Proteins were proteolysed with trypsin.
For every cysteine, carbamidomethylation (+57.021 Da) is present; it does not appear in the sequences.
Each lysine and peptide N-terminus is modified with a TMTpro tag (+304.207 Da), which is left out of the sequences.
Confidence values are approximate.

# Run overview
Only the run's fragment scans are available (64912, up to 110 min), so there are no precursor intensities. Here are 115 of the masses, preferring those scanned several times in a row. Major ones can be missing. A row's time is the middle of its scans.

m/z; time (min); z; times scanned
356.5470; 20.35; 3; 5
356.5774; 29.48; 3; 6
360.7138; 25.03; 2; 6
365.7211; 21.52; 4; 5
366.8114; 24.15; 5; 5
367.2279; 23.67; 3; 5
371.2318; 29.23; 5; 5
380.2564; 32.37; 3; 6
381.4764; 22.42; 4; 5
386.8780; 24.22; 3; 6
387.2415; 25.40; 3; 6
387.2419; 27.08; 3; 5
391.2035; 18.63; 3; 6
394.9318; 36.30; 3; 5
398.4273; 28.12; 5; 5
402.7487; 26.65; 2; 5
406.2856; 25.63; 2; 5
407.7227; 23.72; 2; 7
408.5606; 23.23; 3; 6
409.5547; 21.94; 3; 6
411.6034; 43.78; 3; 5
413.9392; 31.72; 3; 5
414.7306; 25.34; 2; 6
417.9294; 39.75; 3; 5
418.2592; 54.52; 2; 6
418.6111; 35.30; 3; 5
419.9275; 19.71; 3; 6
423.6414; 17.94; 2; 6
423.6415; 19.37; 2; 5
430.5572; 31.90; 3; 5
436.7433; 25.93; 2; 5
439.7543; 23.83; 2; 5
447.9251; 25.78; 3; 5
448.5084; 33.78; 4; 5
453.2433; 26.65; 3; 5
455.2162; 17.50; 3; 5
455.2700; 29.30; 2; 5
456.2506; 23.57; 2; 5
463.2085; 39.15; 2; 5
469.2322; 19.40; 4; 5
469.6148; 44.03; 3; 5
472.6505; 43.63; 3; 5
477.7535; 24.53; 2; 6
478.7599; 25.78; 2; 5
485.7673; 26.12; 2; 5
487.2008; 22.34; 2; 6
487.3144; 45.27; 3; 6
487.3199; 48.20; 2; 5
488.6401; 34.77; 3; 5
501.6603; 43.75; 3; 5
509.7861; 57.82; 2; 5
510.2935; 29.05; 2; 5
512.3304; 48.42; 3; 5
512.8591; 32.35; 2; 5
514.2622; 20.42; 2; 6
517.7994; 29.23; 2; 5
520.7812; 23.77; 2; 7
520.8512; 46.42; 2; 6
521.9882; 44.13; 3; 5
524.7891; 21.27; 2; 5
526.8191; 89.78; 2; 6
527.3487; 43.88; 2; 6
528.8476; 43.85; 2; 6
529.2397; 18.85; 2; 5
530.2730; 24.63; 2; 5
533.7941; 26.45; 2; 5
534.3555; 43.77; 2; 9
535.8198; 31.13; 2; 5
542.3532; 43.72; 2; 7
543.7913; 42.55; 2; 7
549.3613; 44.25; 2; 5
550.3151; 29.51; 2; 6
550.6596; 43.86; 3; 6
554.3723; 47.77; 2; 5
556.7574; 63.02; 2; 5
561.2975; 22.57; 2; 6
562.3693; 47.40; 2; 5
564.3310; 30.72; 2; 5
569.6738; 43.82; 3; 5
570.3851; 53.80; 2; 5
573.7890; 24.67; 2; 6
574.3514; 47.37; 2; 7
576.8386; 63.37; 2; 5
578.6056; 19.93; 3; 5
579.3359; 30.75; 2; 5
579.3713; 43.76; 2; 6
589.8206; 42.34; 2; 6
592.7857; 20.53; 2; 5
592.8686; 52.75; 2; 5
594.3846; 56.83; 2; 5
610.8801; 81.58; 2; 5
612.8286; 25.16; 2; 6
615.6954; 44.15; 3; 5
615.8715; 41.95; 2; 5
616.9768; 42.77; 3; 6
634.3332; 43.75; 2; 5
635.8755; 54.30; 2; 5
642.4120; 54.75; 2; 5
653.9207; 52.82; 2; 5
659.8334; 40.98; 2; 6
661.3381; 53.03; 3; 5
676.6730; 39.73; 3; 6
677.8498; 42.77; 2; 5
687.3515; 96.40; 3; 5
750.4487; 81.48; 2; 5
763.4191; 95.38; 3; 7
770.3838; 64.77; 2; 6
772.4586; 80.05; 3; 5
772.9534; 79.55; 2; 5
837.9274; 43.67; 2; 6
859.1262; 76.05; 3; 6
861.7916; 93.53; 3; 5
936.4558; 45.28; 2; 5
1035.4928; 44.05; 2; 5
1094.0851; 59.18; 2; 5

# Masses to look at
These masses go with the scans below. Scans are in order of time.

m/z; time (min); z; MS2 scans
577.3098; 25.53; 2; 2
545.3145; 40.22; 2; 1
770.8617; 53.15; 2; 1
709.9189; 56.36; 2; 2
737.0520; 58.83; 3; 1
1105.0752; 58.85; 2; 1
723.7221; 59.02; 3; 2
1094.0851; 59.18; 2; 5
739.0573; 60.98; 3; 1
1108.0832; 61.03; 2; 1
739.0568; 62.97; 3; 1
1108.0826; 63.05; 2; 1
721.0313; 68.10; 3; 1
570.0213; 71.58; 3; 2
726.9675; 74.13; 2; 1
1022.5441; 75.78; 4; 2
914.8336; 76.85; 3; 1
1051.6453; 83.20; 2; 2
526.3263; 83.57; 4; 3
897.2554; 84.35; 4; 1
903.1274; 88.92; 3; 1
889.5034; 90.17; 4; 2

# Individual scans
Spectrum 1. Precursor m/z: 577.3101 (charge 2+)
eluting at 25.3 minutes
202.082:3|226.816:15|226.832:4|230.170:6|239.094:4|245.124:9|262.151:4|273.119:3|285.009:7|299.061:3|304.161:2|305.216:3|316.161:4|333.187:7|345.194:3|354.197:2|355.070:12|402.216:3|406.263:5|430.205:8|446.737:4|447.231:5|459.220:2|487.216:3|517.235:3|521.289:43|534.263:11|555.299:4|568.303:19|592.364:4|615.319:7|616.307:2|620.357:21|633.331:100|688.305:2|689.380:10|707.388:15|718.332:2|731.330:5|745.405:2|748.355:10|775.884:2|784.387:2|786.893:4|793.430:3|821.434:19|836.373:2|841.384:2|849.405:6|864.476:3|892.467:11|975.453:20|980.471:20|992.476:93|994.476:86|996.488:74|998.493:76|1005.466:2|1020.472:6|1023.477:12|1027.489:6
Interpretation: TDVSNASR
Confidence in the match: 99%
Lower-ranked matches: none in contention
Ions assigned:
* 245.124 = y2-NH3
* 262.151 = y2
* 273.119 = int SNA
* 305.216 = intact tag
* 316.161 = y3-NH3
* 333.187 = y3
* 406.263 = b1
* 430.205 = y4-NH3
* 447.231 = y4
* 517.235 = y5-NH3
* 521.289 = b2
* 534.263 = y5
* 568.303 = parent-H2O²⁺
* 592.364 = a3
* 615.319 = y6-H2O
* 616.307 = y6-NH3
* 620.357 = b3
* 633.331 = y6
* 689.380 = b4-H2O
* 707.388 = b4
* 731.330 = y7-NH3
* 748.355 = y7
* 821.434 = b5
* 864.476 = a6
* 892.467 = b6

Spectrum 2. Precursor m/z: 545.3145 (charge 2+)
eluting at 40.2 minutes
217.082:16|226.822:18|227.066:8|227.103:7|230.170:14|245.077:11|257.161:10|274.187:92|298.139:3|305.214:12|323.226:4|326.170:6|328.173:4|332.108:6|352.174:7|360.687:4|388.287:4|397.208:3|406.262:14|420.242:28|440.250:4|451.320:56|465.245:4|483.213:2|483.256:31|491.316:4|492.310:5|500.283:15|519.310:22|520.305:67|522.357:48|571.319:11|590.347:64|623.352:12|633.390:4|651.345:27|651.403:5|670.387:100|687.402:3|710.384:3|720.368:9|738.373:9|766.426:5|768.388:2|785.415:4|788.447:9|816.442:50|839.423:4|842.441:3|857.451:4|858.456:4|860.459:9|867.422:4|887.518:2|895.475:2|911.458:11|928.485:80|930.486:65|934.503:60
Interpretation: DVAPEVR
Confidence in the match: 55%
Lower-ranked matches: none in contention
Ions assigned:
* 257.161 = y2-NH3
* 274.187 = y2
* 298.139 = int APE
* 305.214 = intact tag
* 326.170 = int PEV
* 397.208 = int VAPE
* 420.242 = b1
* 483.256 = y4-NH3
* 491.316 = a2
* 500.283 = y4
* 519.310 = b2
* 571.319 = y5
* 590.347 = b3
* 670.387 = y6
* 687.402 = b4
* 788.447 = a5
* 816.442 = b5
Apparently also in the isolation window: TNMSEDEAK [z=3] - y1 451.320, b2 520.305, y2 522.357, b3 651.345, y3 651.403, b4 738.373, y4 766.426, b5 867.422, y5 895.475

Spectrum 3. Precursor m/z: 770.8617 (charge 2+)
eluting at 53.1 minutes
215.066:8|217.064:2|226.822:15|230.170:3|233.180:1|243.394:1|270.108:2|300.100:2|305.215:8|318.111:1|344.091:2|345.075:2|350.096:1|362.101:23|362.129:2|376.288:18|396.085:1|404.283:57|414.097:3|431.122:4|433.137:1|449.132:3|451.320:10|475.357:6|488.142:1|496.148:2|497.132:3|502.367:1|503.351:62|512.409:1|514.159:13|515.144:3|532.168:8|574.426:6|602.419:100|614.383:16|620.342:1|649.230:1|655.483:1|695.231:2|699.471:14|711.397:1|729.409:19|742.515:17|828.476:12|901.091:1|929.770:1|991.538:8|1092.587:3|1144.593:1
Interpretation: not identified

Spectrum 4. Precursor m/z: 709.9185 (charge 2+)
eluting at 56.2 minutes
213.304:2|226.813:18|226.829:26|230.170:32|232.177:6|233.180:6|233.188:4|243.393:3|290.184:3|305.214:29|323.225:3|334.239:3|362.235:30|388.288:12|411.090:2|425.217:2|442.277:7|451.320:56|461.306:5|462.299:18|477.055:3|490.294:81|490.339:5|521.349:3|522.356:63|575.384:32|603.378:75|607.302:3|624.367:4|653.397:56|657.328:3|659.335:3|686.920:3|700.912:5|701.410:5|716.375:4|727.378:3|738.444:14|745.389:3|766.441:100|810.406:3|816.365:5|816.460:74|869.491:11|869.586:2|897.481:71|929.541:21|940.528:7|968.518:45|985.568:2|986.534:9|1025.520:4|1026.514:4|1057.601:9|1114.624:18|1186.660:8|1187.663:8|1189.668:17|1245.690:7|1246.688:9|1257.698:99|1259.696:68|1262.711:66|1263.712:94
Interpretation: GQIYMAK
Confidence in the match: 99%
Lower-ranked matches: none in contention
Ions assigned:
* 305.214 = intact tag
* 334.239 = a1
* 362.235 = b1
* 451.320 = y1
* 462.299 = a2
* 490.294 = b2
* 522.356 = y2
* 575.384 = a3
* 603.378 = b3
* 653.397 = y3
* 700.912 = parent-H2O²⁺
* 701.410 = parent-NH3²⁺
* 738.444 = a4
* 766.441 = b4
* 816.460 = y4
* 869.491 = a5
* 897.481 = b5
* 929.541 = y5
* 940.528 = a6
* 968.518 = b6
* 1057.601 = y6

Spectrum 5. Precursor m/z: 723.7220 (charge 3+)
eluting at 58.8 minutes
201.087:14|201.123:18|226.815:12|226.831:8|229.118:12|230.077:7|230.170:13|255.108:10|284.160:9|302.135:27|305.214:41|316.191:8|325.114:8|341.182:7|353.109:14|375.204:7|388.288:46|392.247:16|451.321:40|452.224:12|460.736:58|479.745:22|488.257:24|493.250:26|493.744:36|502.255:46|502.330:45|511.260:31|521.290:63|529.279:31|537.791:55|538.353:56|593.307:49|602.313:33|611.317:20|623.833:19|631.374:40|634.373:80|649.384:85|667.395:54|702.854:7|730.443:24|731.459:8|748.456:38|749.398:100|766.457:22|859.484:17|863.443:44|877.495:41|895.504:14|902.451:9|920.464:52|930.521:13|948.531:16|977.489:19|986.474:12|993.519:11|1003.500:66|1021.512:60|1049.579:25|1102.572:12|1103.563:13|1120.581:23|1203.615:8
Interpretation: SELDNGTVTAEVE[-18.0106]SK
Confidence in the match: 70%
Lower-ranked matches: SELDNGTVTAE[-18.0106]VESK (confidence 15%)
The doubt is over which residue is modified.
Ions assigned, assuming the first:
* 201.087 = int AE
* 201.123 = int TV
* 229.118 = int LD
* 230.077 = int DN
* 302.135 = int TAE
* 305.214 = intact tag
* 316.191 = y3-H2O²⁺
* 392.247 = b1
* 451.321 = y1
* 521.290 = b2
* 538.353 = y2
* 593.307 = y14³⁺
* 631.374 = y3-H2O
* 634.373 = b3
* 649.384 = y3
* 730.443 = y4-H2O
* 748.456 = y4
* 749.398 = b4
* 859.484 = y5-H2O
* 863.443 = b5
* 877.495 = y5
* 902.451 = b6-H2O
* 920.464 = b6
* 930.521 = y6-H2O
* 948.531 = y6
* 993.519 = a7
* 1003.500 = b7-H2O
* 1021.512 = b7
* 1049.579 = y7
* 1102.572 = b8-H2O
* 1103.563 = b8-NH3
* 1120.581 = b8
* 1203.615 = b9-H2O

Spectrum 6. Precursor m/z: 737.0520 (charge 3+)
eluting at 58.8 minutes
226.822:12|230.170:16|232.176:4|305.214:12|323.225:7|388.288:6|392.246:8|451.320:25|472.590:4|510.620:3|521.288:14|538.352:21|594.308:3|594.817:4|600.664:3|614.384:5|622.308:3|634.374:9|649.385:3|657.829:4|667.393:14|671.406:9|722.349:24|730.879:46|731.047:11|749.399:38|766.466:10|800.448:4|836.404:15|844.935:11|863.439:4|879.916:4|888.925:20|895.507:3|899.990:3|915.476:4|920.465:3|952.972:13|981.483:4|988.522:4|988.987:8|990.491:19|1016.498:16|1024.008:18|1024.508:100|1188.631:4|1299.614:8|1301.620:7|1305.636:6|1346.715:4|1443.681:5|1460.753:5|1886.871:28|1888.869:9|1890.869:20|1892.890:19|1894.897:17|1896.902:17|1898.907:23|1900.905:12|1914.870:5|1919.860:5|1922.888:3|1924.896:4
Interpretation: SELDNGTVTAEVESK plus a sodium ion in place of a proton (+21.982 Da), site not determined
Confidence in the match: 90%
Lower-ranked matches: none in contention
Ions assigned:
* 305.214 = intact tag
* 392.246 = b1
* 451.320 = y1
* 521.288 = b2
* 538.352 = y2
* 634.374 = b3
* 649.385 = y3-H2O
* 667.393 = y3
* 730.879 = y11²⁺
* 731.047 = parent-H2O³⁺
* 749.399 = b4
* 766.466 = y4
* 844.935 = y13²⁺
* 863.439 = b5
* 920.465 = b6
* 988.522 = y6
* 1188.631 = y8
* 1346.715 = y10
* 1443.681 = b11
* 1460.753 = y11

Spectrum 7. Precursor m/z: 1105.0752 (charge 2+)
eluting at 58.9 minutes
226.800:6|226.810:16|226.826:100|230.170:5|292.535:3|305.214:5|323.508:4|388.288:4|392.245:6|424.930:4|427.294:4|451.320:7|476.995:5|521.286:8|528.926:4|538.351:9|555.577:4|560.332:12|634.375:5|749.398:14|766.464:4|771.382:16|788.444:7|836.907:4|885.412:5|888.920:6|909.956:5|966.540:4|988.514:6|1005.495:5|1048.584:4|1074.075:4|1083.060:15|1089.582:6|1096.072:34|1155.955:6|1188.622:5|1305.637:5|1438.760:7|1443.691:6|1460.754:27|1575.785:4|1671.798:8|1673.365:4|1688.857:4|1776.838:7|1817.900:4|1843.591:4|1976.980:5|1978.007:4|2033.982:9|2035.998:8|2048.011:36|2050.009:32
Same neutral mass as scan 6, at another charge and at about the same time. Shared peaks include that scan's b4, b11, y1, y2, y4, y6, y8 and y11.
Interpretation: SELDNGTVTAEVESK and a sodium ion in place of a proton (+21.982 Da), position not fixed by the fragments
Confidence in the match: 90%
Lower-ranked matches: none in contention
Ions assigned:
* 305.214 = intact tag
* 392.245 = b1
* 451.320 = y1
* 521.286 = b2
* 538.351 = y2
* 634.375 = b3
* 749.398 = b4
* 766.464 = y4
* 988.514 = y6
* 1089.582 = y7
* 1096.072 = parent-H2O²⁺
* 1188.622 = y8
* 1443.691 = b11
* 1460.754 = y11
* 1575.785 = y12
* 1671.798 = b13
* 1688.857 = y13
* 1817.900 = y14

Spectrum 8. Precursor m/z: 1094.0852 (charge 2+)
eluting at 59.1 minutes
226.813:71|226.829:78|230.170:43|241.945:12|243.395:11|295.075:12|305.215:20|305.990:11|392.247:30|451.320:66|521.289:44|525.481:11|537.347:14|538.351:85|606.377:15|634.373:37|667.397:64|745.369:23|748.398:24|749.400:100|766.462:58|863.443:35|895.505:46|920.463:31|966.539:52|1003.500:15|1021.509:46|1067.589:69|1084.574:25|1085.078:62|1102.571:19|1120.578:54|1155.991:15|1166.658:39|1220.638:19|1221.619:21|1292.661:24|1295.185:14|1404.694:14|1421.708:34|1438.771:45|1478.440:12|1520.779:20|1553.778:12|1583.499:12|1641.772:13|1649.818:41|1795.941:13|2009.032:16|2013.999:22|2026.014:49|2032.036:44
Against scan 6, the neutral mass is about 21.98 Da lighter. The peaks in common include that scan's b3, b4, b5, b6, y1, y2, y3 and y4. Shifted by that mass: that scan's b11 to 1421.708, y6 to 966.539, y8 to 1166.658, y11 to 1438.771.
Interpretation: SELDNGTVTAEVESK
Confidence in the match: 99%
Lower-ranked matches: none in contention
Ions assigned:
* 305.215 = intact tag
* 392.247 = b1
* 451.320 = y1
* 521.289 = b2
* 538.351 = y2
* 606.377 = a3
* 634.373 = b3
* 667.397 = y3
* 749.400 = b4
* 766.462 = y4
* 863.443 = b5
* 895.505 = y5
* 920.463 = b6
* 966.539 = y6
* 1003.500 = b7-H2O
* 1021.509 = b7
* 1067.589 = y7
* 1085.078 = parent-H2O²⁺
* 1102.571 = b8-H2O
* 1120.578 = b8
* 1166.658 = y8
* 1221.619 = b9
* 1292.661 = b10
* 1421.708 = b11
* 1438.771 = y11
* 1520.779 = b12
* 1649.818 = b13

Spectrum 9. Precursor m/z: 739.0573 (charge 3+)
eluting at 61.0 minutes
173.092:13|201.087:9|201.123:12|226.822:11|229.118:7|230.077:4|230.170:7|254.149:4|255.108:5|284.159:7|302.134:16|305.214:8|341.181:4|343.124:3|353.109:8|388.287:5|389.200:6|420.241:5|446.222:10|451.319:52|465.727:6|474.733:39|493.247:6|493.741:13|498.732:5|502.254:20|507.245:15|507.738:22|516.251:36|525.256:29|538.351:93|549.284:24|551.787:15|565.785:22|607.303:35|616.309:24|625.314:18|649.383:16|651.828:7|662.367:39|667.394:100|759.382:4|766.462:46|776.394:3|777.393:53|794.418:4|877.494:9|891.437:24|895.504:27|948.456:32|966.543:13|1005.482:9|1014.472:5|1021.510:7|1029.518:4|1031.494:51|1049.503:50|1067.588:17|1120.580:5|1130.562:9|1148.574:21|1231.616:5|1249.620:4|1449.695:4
Relative to scan 8, this peptide measures about 27.99 Da heavier. Recurring here: that scan's y1, y2, y3, y4, y5, y6 and y7. Moved by the same mass: that scan's b1 to 420.241, b2 to 549.284, b3 to 662.367, b4 to 777.393, b5 to 891.437.
Interpretation: S[+27.9949]ELDNGTVTAEVESK
Confidence in the match: 90%
Lower-ranked matches: none in contention
Ions assigned:
* 173.092 = int TA
* 201.087 = int AE
* 201.123 = int TV
* 229.118 = int LD
* 230.077 = int DN
* 302.134 = int TAE
* 305.214 = intact tag
* 420.241 = b1
* 451.319 = y1
* 538.351 = y2
* 549.284 = b2
* 649.383 = y3-H2O
* 662.367 = b3
* 667.394 = y3
* 759.382 = b4-H2O
* 766.462 = y4
* 777.393 = b4
* 877.494 = y5-H2O
* 891.437 = b5
* 895.504 = y5
* 948.456 = b6
* 966.543 = y6
* 1021.510 = a7
* 1031.494 = b7-H2O
* 1049.503 = b7
* 1067.588 = y7
* 1120.580 = a8
* 1130.562 = b8-H2O
* 1148.574 = b8
* 1231.616 = b9-H2O
* 1249.620 = b9
* 1449.695 = b11

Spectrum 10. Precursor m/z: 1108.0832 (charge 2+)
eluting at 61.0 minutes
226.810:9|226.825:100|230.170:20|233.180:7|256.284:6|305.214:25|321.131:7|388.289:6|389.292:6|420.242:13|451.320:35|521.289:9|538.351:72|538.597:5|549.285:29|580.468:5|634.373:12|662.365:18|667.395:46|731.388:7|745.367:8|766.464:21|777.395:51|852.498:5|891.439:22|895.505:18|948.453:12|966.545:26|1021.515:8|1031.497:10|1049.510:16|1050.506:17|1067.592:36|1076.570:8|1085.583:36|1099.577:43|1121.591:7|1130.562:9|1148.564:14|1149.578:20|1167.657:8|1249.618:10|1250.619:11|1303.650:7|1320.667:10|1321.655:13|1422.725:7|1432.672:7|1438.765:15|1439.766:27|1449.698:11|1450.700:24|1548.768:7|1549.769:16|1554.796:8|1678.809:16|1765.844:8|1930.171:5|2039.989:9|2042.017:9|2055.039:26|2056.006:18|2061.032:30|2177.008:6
Same neutral mass as scan 9, at another charge and at about the same time. Shared peaks include that scan's b11, y1, y2, y3, y4, y5, y6 and y7.
Interpretation: S[+27.9949]ELDNGTVTAEVESK
Confidence in the match: 90%
Lower-ranked matches: none in contention
Ions assigned:
* 305.214 = intact tag
* 420.242 = b1
* 451.320 = y1
* 521.289 = a2
* 538.351 = y2
* 549.285 = b2
* 634.373 = a3
* 662.365 = b3
* 667.395 = y3
* 766.464 = y4
* 777.395 = b4
* 891.439 = b5
* 895.505 = y5
* 948.453 = b6
* 966.545 = y6
* 1021.515 = a7
* 1031.497 = b7-H2O
* 1049.510 = b7
* 1050.506 = b7 isotope
* 1067.592 = y7
* 1099.577 = parent-NH3²⁺
* 1130.562 = b8-H2O
* 1148.564 = b8
* 1249.618 = b9
* 1250.619 = b9 isotope
* 1303.650 = b10-NH3
* 1320.667 = b10
* 1432.672 = b11-NH3
* 1438.765 = y11
* 1449.698 = b11
* 1548.768 = b12

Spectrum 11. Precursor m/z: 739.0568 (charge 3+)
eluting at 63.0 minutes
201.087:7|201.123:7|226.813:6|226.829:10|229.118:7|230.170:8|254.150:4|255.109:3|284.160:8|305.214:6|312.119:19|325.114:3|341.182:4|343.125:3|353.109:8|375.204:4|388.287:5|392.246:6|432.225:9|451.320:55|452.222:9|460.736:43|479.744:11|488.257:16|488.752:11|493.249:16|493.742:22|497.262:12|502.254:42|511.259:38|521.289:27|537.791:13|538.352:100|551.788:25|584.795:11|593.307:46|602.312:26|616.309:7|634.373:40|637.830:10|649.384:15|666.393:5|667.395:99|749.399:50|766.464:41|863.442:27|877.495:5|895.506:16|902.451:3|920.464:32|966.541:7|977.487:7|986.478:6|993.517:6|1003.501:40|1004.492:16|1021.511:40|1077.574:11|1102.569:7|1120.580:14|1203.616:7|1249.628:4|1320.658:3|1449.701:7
The same precursor as scan 9, but 2 min later. A modification may sit on another residue here, which would move the fragments between the two sites. Shared peaks include scan 9's b9, b11, y1, y2, y3, y4, y5 and y6.
Interpretation: SELDNGTVT[+27.9949]AEVESK
Confidence in the match: 90%
Lower-ranked matches: none in contention
Ions assigned:
* 201.087 = int T[+27.9949]A
* 201.123 = int TV
* 229.118 = int LD
* 305.214 = intact tag
* 392.246 = b1
* 451.320 = y1
* 521.289 = b2
* 538.352 = y2
* 634.373 = b3
* 649.384 = y3-H2O
* 667.395 = y3
* 749.399 = b4
* 766.464 = y4
* 863.442 = b5
* 877.495 = y5-H2O
* 895.506 = y5
* 902.451 = b6-H2O
* 920.464 = b6
* 966.541 = y6
* 993.517 = a7
* 1003.501 = b7-H2O
* 1004.492 = b7-NH3
* 1021.511 = b7
* 1077.574 = y7-H2O
* 1102.569 = b8-H2O
* 1120.580 = b8
* 1249.628 = b9
* 1320.658 = b10
* 1449.701 = b11

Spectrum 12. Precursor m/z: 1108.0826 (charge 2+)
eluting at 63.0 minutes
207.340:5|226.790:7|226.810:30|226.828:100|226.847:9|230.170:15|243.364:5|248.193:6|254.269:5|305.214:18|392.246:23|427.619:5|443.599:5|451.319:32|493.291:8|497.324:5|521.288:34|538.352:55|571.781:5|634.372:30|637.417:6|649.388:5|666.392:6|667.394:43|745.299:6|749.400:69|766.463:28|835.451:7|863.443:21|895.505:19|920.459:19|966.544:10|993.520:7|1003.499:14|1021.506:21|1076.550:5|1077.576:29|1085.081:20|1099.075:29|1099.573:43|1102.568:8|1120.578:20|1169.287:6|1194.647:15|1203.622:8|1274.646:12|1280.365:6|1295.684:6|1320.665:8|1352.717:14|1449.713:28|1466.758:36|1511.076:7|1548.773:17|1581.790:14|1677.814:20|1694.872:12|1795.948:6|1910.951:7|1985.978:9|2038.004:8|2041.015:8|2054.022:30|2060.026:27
The same neutral mass as scan 9, at another charge, but 2 min later. A modification may sit on another residue here, which would move the fragments between the two sites. Shared peaks include scan 9's b11, y1, y2, y3, y4, y5 and y6.
Interpretation: SELDNGTVT[+27.9949]AEVESK
Confidence in the match: 90%
Lower-ranked matches: none in contention
Ions assigned:
* 305.214 = intact tag
* 392.246 = b1
* 451.319 = y1
* 493.291 = a2
* 521.288 = b2
* 538.352 = y2
* 634.372 = b3
* 649.388 = y3-H2O
* 667.394 = y3
* 749.400 = b4
* 766.463 = y4
* 835.451 = a5
* 863.443 = b5
* 895.505 = y5
* 920.459 = b6
* 966.544 = y6
* 993.520 = a7
* 1003.499 = b7-H2O
* 1021.506 = b7
* 1077.576 = y7-H2O
* 1099.075 = parent-H2O²⁺
* 1099.573 = parent-NH3²⁺
* 1102.568 = b8-H2O
* 1120.578 = b8
* 1194.647 = y8
* 1320.665 = b10
* 1352.717 = y10
* 1449.713 = b11
* 1466.758 = y11
* 1548.773 = b12
* 1581.790 = y12
* 1677.814 = b13
* 1694.872 = y13

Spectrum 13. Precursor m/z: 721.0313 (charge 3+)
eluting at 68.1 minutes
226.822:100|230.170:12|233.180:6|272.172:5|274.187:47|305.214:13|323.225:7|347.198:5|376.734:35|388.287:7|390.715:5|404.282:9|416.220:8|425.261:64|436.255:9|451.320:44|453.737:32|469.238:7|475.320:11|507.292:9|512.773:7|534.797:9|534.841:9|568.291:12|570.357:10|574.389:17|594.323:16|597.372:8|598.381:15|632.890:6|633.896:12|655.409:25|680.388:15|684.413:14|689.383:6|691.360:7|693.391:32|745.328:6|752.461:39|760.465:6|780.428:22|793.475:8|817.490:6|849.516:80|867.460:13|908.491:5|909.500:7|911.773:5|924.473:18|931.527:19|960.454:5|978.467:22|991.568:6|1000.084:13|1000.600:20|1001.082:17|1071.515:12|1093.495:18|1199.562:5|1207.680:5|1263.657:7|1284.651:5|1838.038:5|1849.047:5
Interpretation: VAVWGNHS[+27.9949]PTMYPDVR
Confidence in the match: 90%
Lower-ranked matches: none in contention
Ions assigned:
* 274.187 = y2
* 305.214 = intact tag
* 404.282 = b1
* 469.238 = y4-NH3
* 475.320 = b2
* 534.797 = b7²⁺
* 574.389 = b3
* 691.360 = b10²⁺
* 760.465 = b4
* 817.490 = b5
* 931.527 = b6
* 960.454 = y8-H2O
* 978.467 = y8
* 1093.495 = y9

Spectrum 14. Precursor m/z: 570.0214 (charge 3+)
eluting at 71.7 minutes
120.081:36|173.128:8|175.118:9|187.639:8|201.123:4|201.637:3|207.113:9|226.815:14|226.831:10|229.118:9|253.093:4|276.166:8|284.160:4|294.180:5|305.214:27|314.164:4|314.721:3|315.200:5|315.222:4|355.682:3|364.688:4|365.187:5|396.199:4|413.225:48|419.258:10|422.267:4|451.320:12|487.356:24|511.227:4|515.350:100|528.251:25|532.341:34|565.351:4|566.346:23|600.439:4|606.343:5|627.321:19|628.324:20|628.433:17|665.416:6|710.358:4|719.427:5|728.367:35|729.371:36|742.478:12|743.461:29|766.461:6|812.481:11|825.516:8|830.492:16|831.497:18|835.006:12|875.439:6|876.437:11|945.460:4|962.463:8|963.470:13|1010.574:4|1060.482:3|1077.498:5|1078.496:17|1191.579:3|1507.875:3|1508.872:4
Interpretation: NIPLTVTVDK
Confidence in the match: 90%
Lower-ranked matches: none in contention
Ions assigned:
* 305.214 = intact tag
* 419.258 = b1
* 451.320 = y1
* 532.341 = b2
* 566.346 = y2
* 665.416 = y3
* 742.478 = b4
* 766.461 = y4
* 825.516 = b5-H2O
Apparently also in the isolation window: PLLDSFTVDHTR [z=3] - y1 175.118, y2 276.166, y3 413.225, b2 515.350, y4 528.251, y5 627.321, b3 628.433, y6 728.367, b4 743.461, b5 830.492, y7 875.439, y8 962.463, y9 1077.498

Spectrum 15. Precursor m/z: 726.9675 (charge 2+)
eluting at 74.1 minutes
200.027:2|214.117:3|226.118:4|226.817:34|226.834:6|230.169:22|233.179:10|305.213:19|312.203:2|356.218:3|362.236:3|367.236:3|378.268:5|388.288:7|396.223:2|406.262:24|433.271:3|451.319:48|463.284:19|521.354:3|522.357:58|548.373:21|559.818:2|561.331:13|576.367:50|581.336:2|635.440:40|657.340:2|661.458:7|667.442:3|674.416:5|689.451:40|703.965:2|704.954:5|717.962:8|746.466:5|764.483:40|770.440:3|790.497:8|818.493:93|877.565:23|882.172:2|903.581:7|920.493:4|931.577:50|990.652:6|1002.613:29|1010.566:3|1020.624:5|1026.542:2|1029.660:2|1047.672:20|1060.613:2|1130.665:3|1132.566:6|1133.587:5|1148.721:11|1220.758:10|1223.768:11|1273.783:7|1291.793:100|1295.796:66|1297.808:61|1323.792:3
Interpretation: TGLLEIAK
Confidence in the match: 75%
Lower-ranked matches: TGLLELAK (confidence 20%)
Mass alone cannot separate the I and L versions.
Ions assigned, assuming the first:
* 305.213 = intact tag
* 356.218 = int LLE
* 378.268 = a1
* 406.262 = b1
* 451.319 = y1
* 463.284 = b2
* 522.357 = y2
* 548.373 = a3
* 576.367 = b3
* 635.440 = y3
* 661.458 = a4
* 689.451 = b4
* 717.962 = parent-H2O²⁺
* 746.466 = y4-H2O
* 764.483 = y4
* 790.497 = a5
* 818.493 = b5
* 877.565 = y5
* 903.581 = a6
* 931.577 = b6
* 990.652 = y6
* 1002.613 = b7
* 1029.660 = y7-H2O
* 1047.672 = y7

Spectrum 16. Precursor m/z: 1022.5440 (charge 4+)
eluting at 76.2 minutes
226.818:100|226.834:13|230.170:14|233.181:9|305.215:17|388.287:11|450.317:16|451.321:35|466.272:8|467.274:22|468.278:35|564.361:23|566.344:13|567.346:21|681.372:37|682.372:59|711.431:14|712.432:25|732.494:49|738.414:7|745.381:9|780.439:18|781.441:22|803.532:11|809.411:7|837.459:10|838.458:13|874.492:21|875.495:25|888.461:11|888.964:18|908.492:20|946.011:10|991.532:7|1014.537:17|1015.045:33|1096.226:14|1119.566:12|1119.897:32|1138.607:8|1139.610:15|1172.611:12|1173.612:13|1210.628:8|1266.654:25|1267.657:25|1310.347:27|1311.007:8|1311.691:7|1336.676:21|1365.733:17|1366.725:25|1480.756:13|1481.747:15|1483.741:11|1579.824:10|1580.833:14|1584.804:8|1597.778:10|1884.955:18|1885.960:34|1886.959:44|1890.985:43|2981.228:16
Interpretation: no peptide assigned

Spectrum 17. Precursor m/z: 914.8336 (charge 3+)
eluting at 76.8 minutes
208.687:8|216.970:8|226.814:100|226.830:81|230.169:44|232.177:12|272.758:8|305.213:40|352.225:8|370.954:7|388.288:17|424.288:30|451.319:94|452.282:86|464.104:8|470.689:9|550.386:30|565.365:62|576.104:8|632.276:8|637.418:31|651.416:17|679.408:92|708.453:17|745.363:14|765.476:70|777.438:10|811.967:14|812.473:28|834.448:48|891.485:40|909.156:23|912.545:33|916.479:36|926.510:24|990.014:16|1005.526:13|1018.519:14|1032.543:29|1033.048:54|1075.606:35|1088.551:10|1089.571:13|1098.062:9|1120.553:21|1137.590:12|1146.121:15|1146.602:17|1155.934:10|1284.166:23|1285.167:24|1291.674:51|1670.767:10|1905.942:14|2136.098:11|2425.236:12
Interpretation: FLNPDNDKDYFGASVK
Confidence in the match: 99%
Lower-ranked matches: none in contention
Ions assigned:
* 305.213 = intact tag
* 424.288 = a1
* 451.319 = y1
* 452.282 = b1
* 550.386 = y2
* 565.365 = b2
* 637.418 = y3
* 651.416 = a3
* 679.408 = b3
* 708.453 = y4
* 765.476 = y5
* 811.967 = y9²⁺
* 812.473 = y9²⁺ isotope
* 834.448 = b9²⁺
* 891.485 = b5
* 909.156 = parent-NH3³⁺
* 912.545 = y6
* 926.510 = y11²⁺
* 1005.526 = b6
* 1032.543 = y13²⁺
* 1033.048 = y13²⁺ isotope
* 1075.606 = y7
* 1088.551 = b14-NH3²⁺
* 1089.571 = y14²⁺
* 1120.553 = b7
* 1137.590 = b15-H2O²⁺
* 1146.121 = y15²⁺
* 1146.602 = b15²⁺

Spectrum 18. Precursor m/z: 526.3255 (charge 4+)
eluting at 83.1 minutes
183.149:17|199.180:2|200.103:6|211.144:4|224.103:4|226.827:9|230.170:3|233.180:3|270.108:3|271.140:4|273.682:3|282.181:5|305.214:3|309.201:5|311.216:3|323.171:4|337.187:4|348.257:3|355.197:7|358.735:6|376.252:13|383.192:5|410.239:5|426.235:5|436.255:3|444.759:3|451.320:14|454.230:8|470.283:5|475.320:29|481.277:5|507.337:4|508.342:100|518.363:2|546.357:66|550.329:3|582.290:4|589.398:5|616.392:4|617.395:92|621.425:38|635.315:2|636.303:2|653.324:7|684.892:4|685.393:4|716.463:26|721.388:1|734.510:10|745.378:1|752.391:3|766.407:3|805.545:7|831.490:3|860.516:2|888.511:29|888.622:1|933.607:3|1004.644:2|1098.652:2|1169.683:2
Interpretation: AVAAVN[+0.9840]GPIAQALIGK
Confidence in the match: 50%
Lower-ranked matches: AVAAVN[+0.9840]GPIAQAILGK (confidence 50%)
Mass alone cannot separate the I and L versions.
Ions assigned, assuming the first:
* 183.149 = int PI-CO
* 200.103 = int AQ
* 211.144 = int PI
* 270.108 = int N[+0.9840]GP
* 271.140 = int AQA
* 282.181 = int PIA
* 305.214 = intact tag
* 311.216 = y3²⁺
* 348.257 = a1
* 376.252 = b1
* 383.192 = int N[+0.9840]GPI
* 410.239 = int PIAQ
* 451.320 = y1
* 475.320 = b2
* 481.277 = int PIAQA
* 508.342 = y2
* 518.363 = a3
* 546.357 = b3
* 589.398 = a4
* 617.395 = b4
* 621.425 = y3
* 716.463 = b5
* 734.510 = y4
* 805.545 = y5
* 831.490 = b6
* 860.516 = a7
* 888.511 = b7
* 933.607 = y6
* 1004.644 = y7
* 1098.652 = b9
* 1169.683 = b10

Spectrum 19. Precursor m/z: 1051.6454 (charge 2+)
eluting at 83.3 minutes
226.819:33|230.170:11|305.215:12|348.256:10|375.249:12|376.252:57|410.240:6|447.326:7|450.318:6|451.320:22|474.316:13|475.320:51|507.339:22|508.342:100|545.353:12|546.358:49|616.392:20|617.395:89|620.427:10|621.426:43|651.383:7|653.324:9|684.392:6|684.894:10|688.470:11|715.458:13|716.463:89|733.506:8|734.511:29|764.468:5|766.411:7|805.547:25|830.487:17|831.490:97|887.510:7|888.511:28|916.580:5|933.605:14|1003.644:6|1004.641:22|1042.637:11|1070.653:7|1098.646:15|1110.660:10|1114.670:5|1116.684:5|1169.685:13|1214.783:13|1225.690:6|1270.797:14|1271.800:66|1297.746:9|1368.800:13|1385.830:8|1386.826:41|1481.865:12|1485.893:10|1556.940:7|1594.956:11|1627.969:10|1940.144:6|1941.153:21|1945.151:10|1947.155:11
Interpretation: AVAAVN[+0.9840]GPIAQALIGK
Confidence in the match: 50%
Lower-ranked matches: AVAAVN[+0.9840]GPIAQAILGK (confidence 50%)
Mass alone cannot separate the I and L versions.
Ions assigned, assuming the first:
* 305.215 = intact tag
* 348.256 = a1
* 376.252 = b1
* 410.240 = int PIAQ
* 447.326 = a2
* 451.320 = y1
* 475.320 = b2
* 508.342 = y2
* 546.358 = b3
* 617.395 = b4
* 621.426 = y3
* 688.470 = a5
* 716.463 = b5
* 734.511 = y4
* 805.547 = y5
* 831.490 = b6
* 888.511 = b7
* 916.580 = y6-NH3
* 933.605 = y6
* 1004.641 = y7
* 1042.637 = parent-H2O²⁺
* 1070.653 = a9
* 1098.646 = b9
* 1169.685 = b10
* 1214.783 = y9
* 1271.800 = y10
* 1297.746 = b11
* 1386.826 = y11
* 1481.865 = b13
* 1485.893 = y12
* 1556.940 = y13
* 1594.956 = b14
* 1627.969 = y14

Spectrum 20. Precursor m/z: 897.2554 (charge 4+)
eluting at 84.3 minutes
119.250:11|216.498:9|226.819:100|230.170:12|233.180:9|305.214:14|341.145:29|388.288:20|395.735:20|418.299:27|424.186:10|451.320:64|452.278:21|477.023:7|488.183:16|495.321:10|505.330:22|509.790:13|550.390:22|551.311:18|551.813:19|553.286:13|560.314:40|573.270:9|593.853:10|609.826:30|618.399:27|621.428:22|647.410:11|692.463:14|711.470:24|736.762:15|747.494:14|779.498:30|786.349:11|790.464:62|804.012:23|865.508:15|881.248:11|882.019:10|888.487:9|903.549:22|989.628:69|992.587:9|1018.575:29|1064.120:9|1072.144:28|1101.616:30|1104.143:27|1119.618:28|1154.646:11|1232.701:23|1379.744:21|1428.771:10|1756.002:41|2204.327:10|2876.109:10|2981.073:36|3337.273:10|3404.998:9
Interpretation: LSLGDLDTLM[+15.9949]PQDM[+15.9949]INAKPISAAVK
Confidence in the match: 99%
Lower-ranked matches: none in contention
Ions assigned:
* 305.214 = intact tag
* 341.145 = int PQD
* 418.299 = b1
* 451.320 = y1
* 488.183 = int M[+15.9949]PQD
* 495.321 = y7²⁺
* 505.330 = b2
* 550.390 = y2
* 621.428 = y3
* 692.463 = y4
* 711.470 = y8²⁺
* 779.498 = y5
* 790.464 = b5
* 804.012 = y10²⁺
* 903.549 = b6
* 989.628 = y7
* 1018.575 = b7
* 1072.144 = y15-CH4SO²⁺
* 1101.616 = b8-H2O
* 1104.143 = y15²⁺
* 1119.618 = b8
* 1232.701 = b9
* 1379.744 = b10

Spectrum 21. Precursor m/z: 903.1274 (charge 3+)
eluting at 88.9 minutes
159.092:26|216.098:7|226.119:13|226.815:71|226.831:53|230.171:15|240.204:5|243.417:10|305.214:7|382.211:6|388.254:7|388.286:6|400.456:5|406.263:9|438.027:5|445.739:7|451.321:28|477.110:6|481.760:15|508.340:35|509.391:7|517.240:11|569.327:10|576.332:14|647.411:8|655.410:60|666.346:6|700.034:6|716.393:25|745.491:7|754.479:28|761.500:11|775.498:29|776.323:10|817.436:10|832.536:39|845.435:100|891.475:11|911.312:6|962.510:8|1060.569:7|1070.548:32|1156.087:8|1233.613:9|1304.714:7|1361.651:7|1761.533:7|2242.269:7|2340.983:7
Interpretation: TYFEPQYQSGDWFVFGK
Confidence in the match: 99%
Lower-ranked matches: none in contention
Ions assigned:
* 159.092 = imm W
* 216.098 = int QS
* 226.119 = int PQ
* 305.214 = intact tag
* 406.263 = b1
* 451.321 = y1
* 508.340 = y2
* 517.240 = int PQYQ
* 569.327 = b2
* 655.410 = y3
* 716.393 = b3
* 754.479 = y4
* 817.436 = a4
* 845.435 = b4
* 1070.548 = b6
* 1233.613 = b7

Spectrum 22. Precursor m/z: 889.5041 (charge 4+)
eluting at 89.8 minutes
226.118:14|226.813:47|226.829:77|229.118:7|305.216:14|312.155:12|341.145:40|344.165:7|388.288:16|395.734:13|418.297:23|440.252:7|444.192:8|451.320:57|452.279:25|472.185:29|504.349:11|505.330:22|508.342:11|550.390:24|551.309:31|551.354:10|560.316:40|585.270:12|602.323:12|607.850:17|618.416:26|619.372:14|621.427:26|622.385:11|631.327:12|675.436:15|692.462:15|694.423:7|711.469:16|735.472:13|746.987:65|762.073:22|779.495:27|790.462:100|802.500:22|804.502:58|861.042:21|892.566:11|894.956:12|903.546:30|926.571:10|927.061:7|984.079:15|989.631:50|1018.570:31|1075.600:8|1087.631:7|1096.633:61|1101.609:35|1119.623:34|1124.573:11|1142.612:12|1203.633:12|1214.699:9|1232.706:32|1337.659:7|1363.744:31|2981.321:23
Relative to scan 20, the neutral mass is about 31.01 Da lighter. The peaks in common include that scan's b9, y1, y2, y3, y4, y5, y7 and y8²⁺.
Interpretation: LSLGDLDTLMPQDMIN[+0.9840]AKPISAAVK
Confidence in the match: 98%
Lower-ranked matches: none in contention
Ions assigned:
* 226.118 = int PQ
* 229.118 = int DL
* 305.216 = intact tag
* 341.145 = int PQD
* 418.297 = b1
* 440.252 = int PISAA
* 451.320 = y1
* 472.185 = int MPQD
* 504.349 = int AK
* 505.330 = b2
* 550.390 = y2
* 585.270 = int PQDMI
* 618.416 = b3
* 619.372 = int N[+0.9840]AK
* 621.427 = y3
* 675.436 = b4
* 692.462 = y4
* 711.469 = y8²⁺
* 746.987 = y9²⁺
* 779.495 = y5
* 790.462 = b5
* 804.502 = y10²⁺
* 861.042 = y11²⁺
* 903.546 = b6
* 926.571 = y12²⁺
* 984.079 = y13²⁺
* 989.631 = y7
* 1018.570 = b7
* 1087.631 = y15-H2O²⁺
* 1096.633 = y15²⁺
* 1101.609 = b8-H2O
* 1119.623 = b8
* 1214.699 = b9-H2O
* 1232.706 = b9
* 1363.744 = b10

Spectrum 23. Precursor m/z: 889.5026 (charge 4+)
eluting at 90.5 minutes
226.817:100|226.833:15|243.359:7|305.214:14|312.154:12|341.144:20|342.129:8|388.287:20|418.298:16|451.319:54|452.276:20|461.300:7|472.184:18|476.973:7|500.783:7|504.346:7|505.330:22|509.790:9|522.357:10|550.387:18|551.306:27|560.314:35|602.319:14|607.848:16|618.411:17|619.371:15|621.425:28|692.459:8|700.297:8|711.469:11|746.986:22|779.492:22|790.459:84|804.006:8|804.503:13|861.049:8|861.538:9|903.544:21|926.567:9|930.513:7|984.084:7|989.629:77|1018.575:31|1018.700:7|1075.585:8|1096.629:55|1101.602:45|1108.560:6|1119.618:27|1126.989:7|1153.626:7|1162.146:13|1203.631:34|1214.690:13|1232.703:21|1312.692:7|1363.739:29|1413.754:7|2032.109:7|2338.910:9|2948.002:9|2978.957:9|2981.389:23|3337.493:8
The same precursor as scan 22. Shared peaks include that scan's y7, y8²⁺, y9²⁺, y10²⁺, y11²⁺, y12²⁺, y13²⁺ and y15²⁺.
Interpretation: LSLGDLDTLMPQDMIN[+0.9840]AKPISAAVK
Confidence in the match: 95%
Lower-ranked matches: none in contention
Ions assigned:
* 305.214 = intact tag
* 341.144 = int PQD
* 418.298 = b1
* 451.319 = y1
* 472.184 = int MPQD
* 504.346 = int AK
* 505.330 = b2
* 550.387 = y2
* 618.411 = b3
* 619.371 = int N[+0.9840]AK
* 621.425 = y3
* 692.459 = y4
* 700.297 = int PQDMIN[+0.9840]
* 711.469 = y8²⁺
* 746.986 = y9²⁺
* 779.492 = y5
* 790.459 = b5
* 804.503 = y10²⁺
* 861.049 = y11²⁺
* 903.544 = b6
* 926.567 = y12²⁺
* 984.084 = y13²⁺
* 989.629 = y7
* 1018.575 = b7
* 1096.629 = y15²⁺
* 1101.602 = b8-H2O
* 1119.618 = b8
* 1153.626 = y16-NH3²⁺
* 1162.146 = y16²⁺
* 1214.690 = b9-H2O
* 1232.703 = b9
* 1363.739 = b10

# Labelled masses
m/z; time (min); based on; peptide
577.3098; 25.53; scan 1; TDVSNASR
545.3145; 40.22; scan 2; DVAPEVR (uncertain)
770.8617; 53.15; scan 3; not assigned
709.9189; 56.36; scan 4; GQIYMAK
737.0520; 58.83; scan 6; SELDNGTVTAEVESK plus a sodium ion in place of a proton (+21.982 Da), site not determined
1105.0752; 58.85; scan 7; SELDNGTVTAEVESK and a sodium ion in place of a proton (+21.982 Da), position not fixed by the fragments
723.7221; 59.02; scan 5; SELDNGTVTAEVE[-18.0106]SK (site uncertain)
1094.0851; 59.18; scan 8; SELDNGTVTAEVESK
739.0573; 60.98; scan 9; S[+27.9949]ELDNGTVTAEVESK
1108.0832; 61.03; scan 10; S[+27.9949]ELDNGTVTAEVESK
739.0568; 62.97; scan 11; SELDNGTVT[+27.9949]AEVESK
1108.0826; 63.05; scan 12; SELDNGTVT[+27.9949]AEVESK
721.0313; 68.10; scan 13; VAVWGNHS[+27.9949]PTMYPDVR
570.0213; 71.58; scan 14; NIPLTVTVDK
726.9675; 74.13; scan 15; TGLLEIAK (I or L uncertain)
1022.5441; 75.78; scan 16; not assigned
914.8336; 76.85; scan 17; FLNPDNDKDYFGASVK
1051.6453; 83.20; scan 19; AVAAVN[+0.9840]GPIAQALIGK (I or L uncertain)
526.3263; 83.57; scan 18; AVAAVN[+0.9840]GPIAQALIGK (I or L uncertain)
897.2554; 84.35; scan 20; LSLGDLDTLM[+15.9949]PQDM[+15.9949]INAKPISAAVK
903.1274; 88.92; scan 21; TYFEPQYQSGDWFVFGK
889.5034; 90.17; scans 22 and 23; LSLGDLDTLMPQDMIN[+0.9840]AKPISAAVK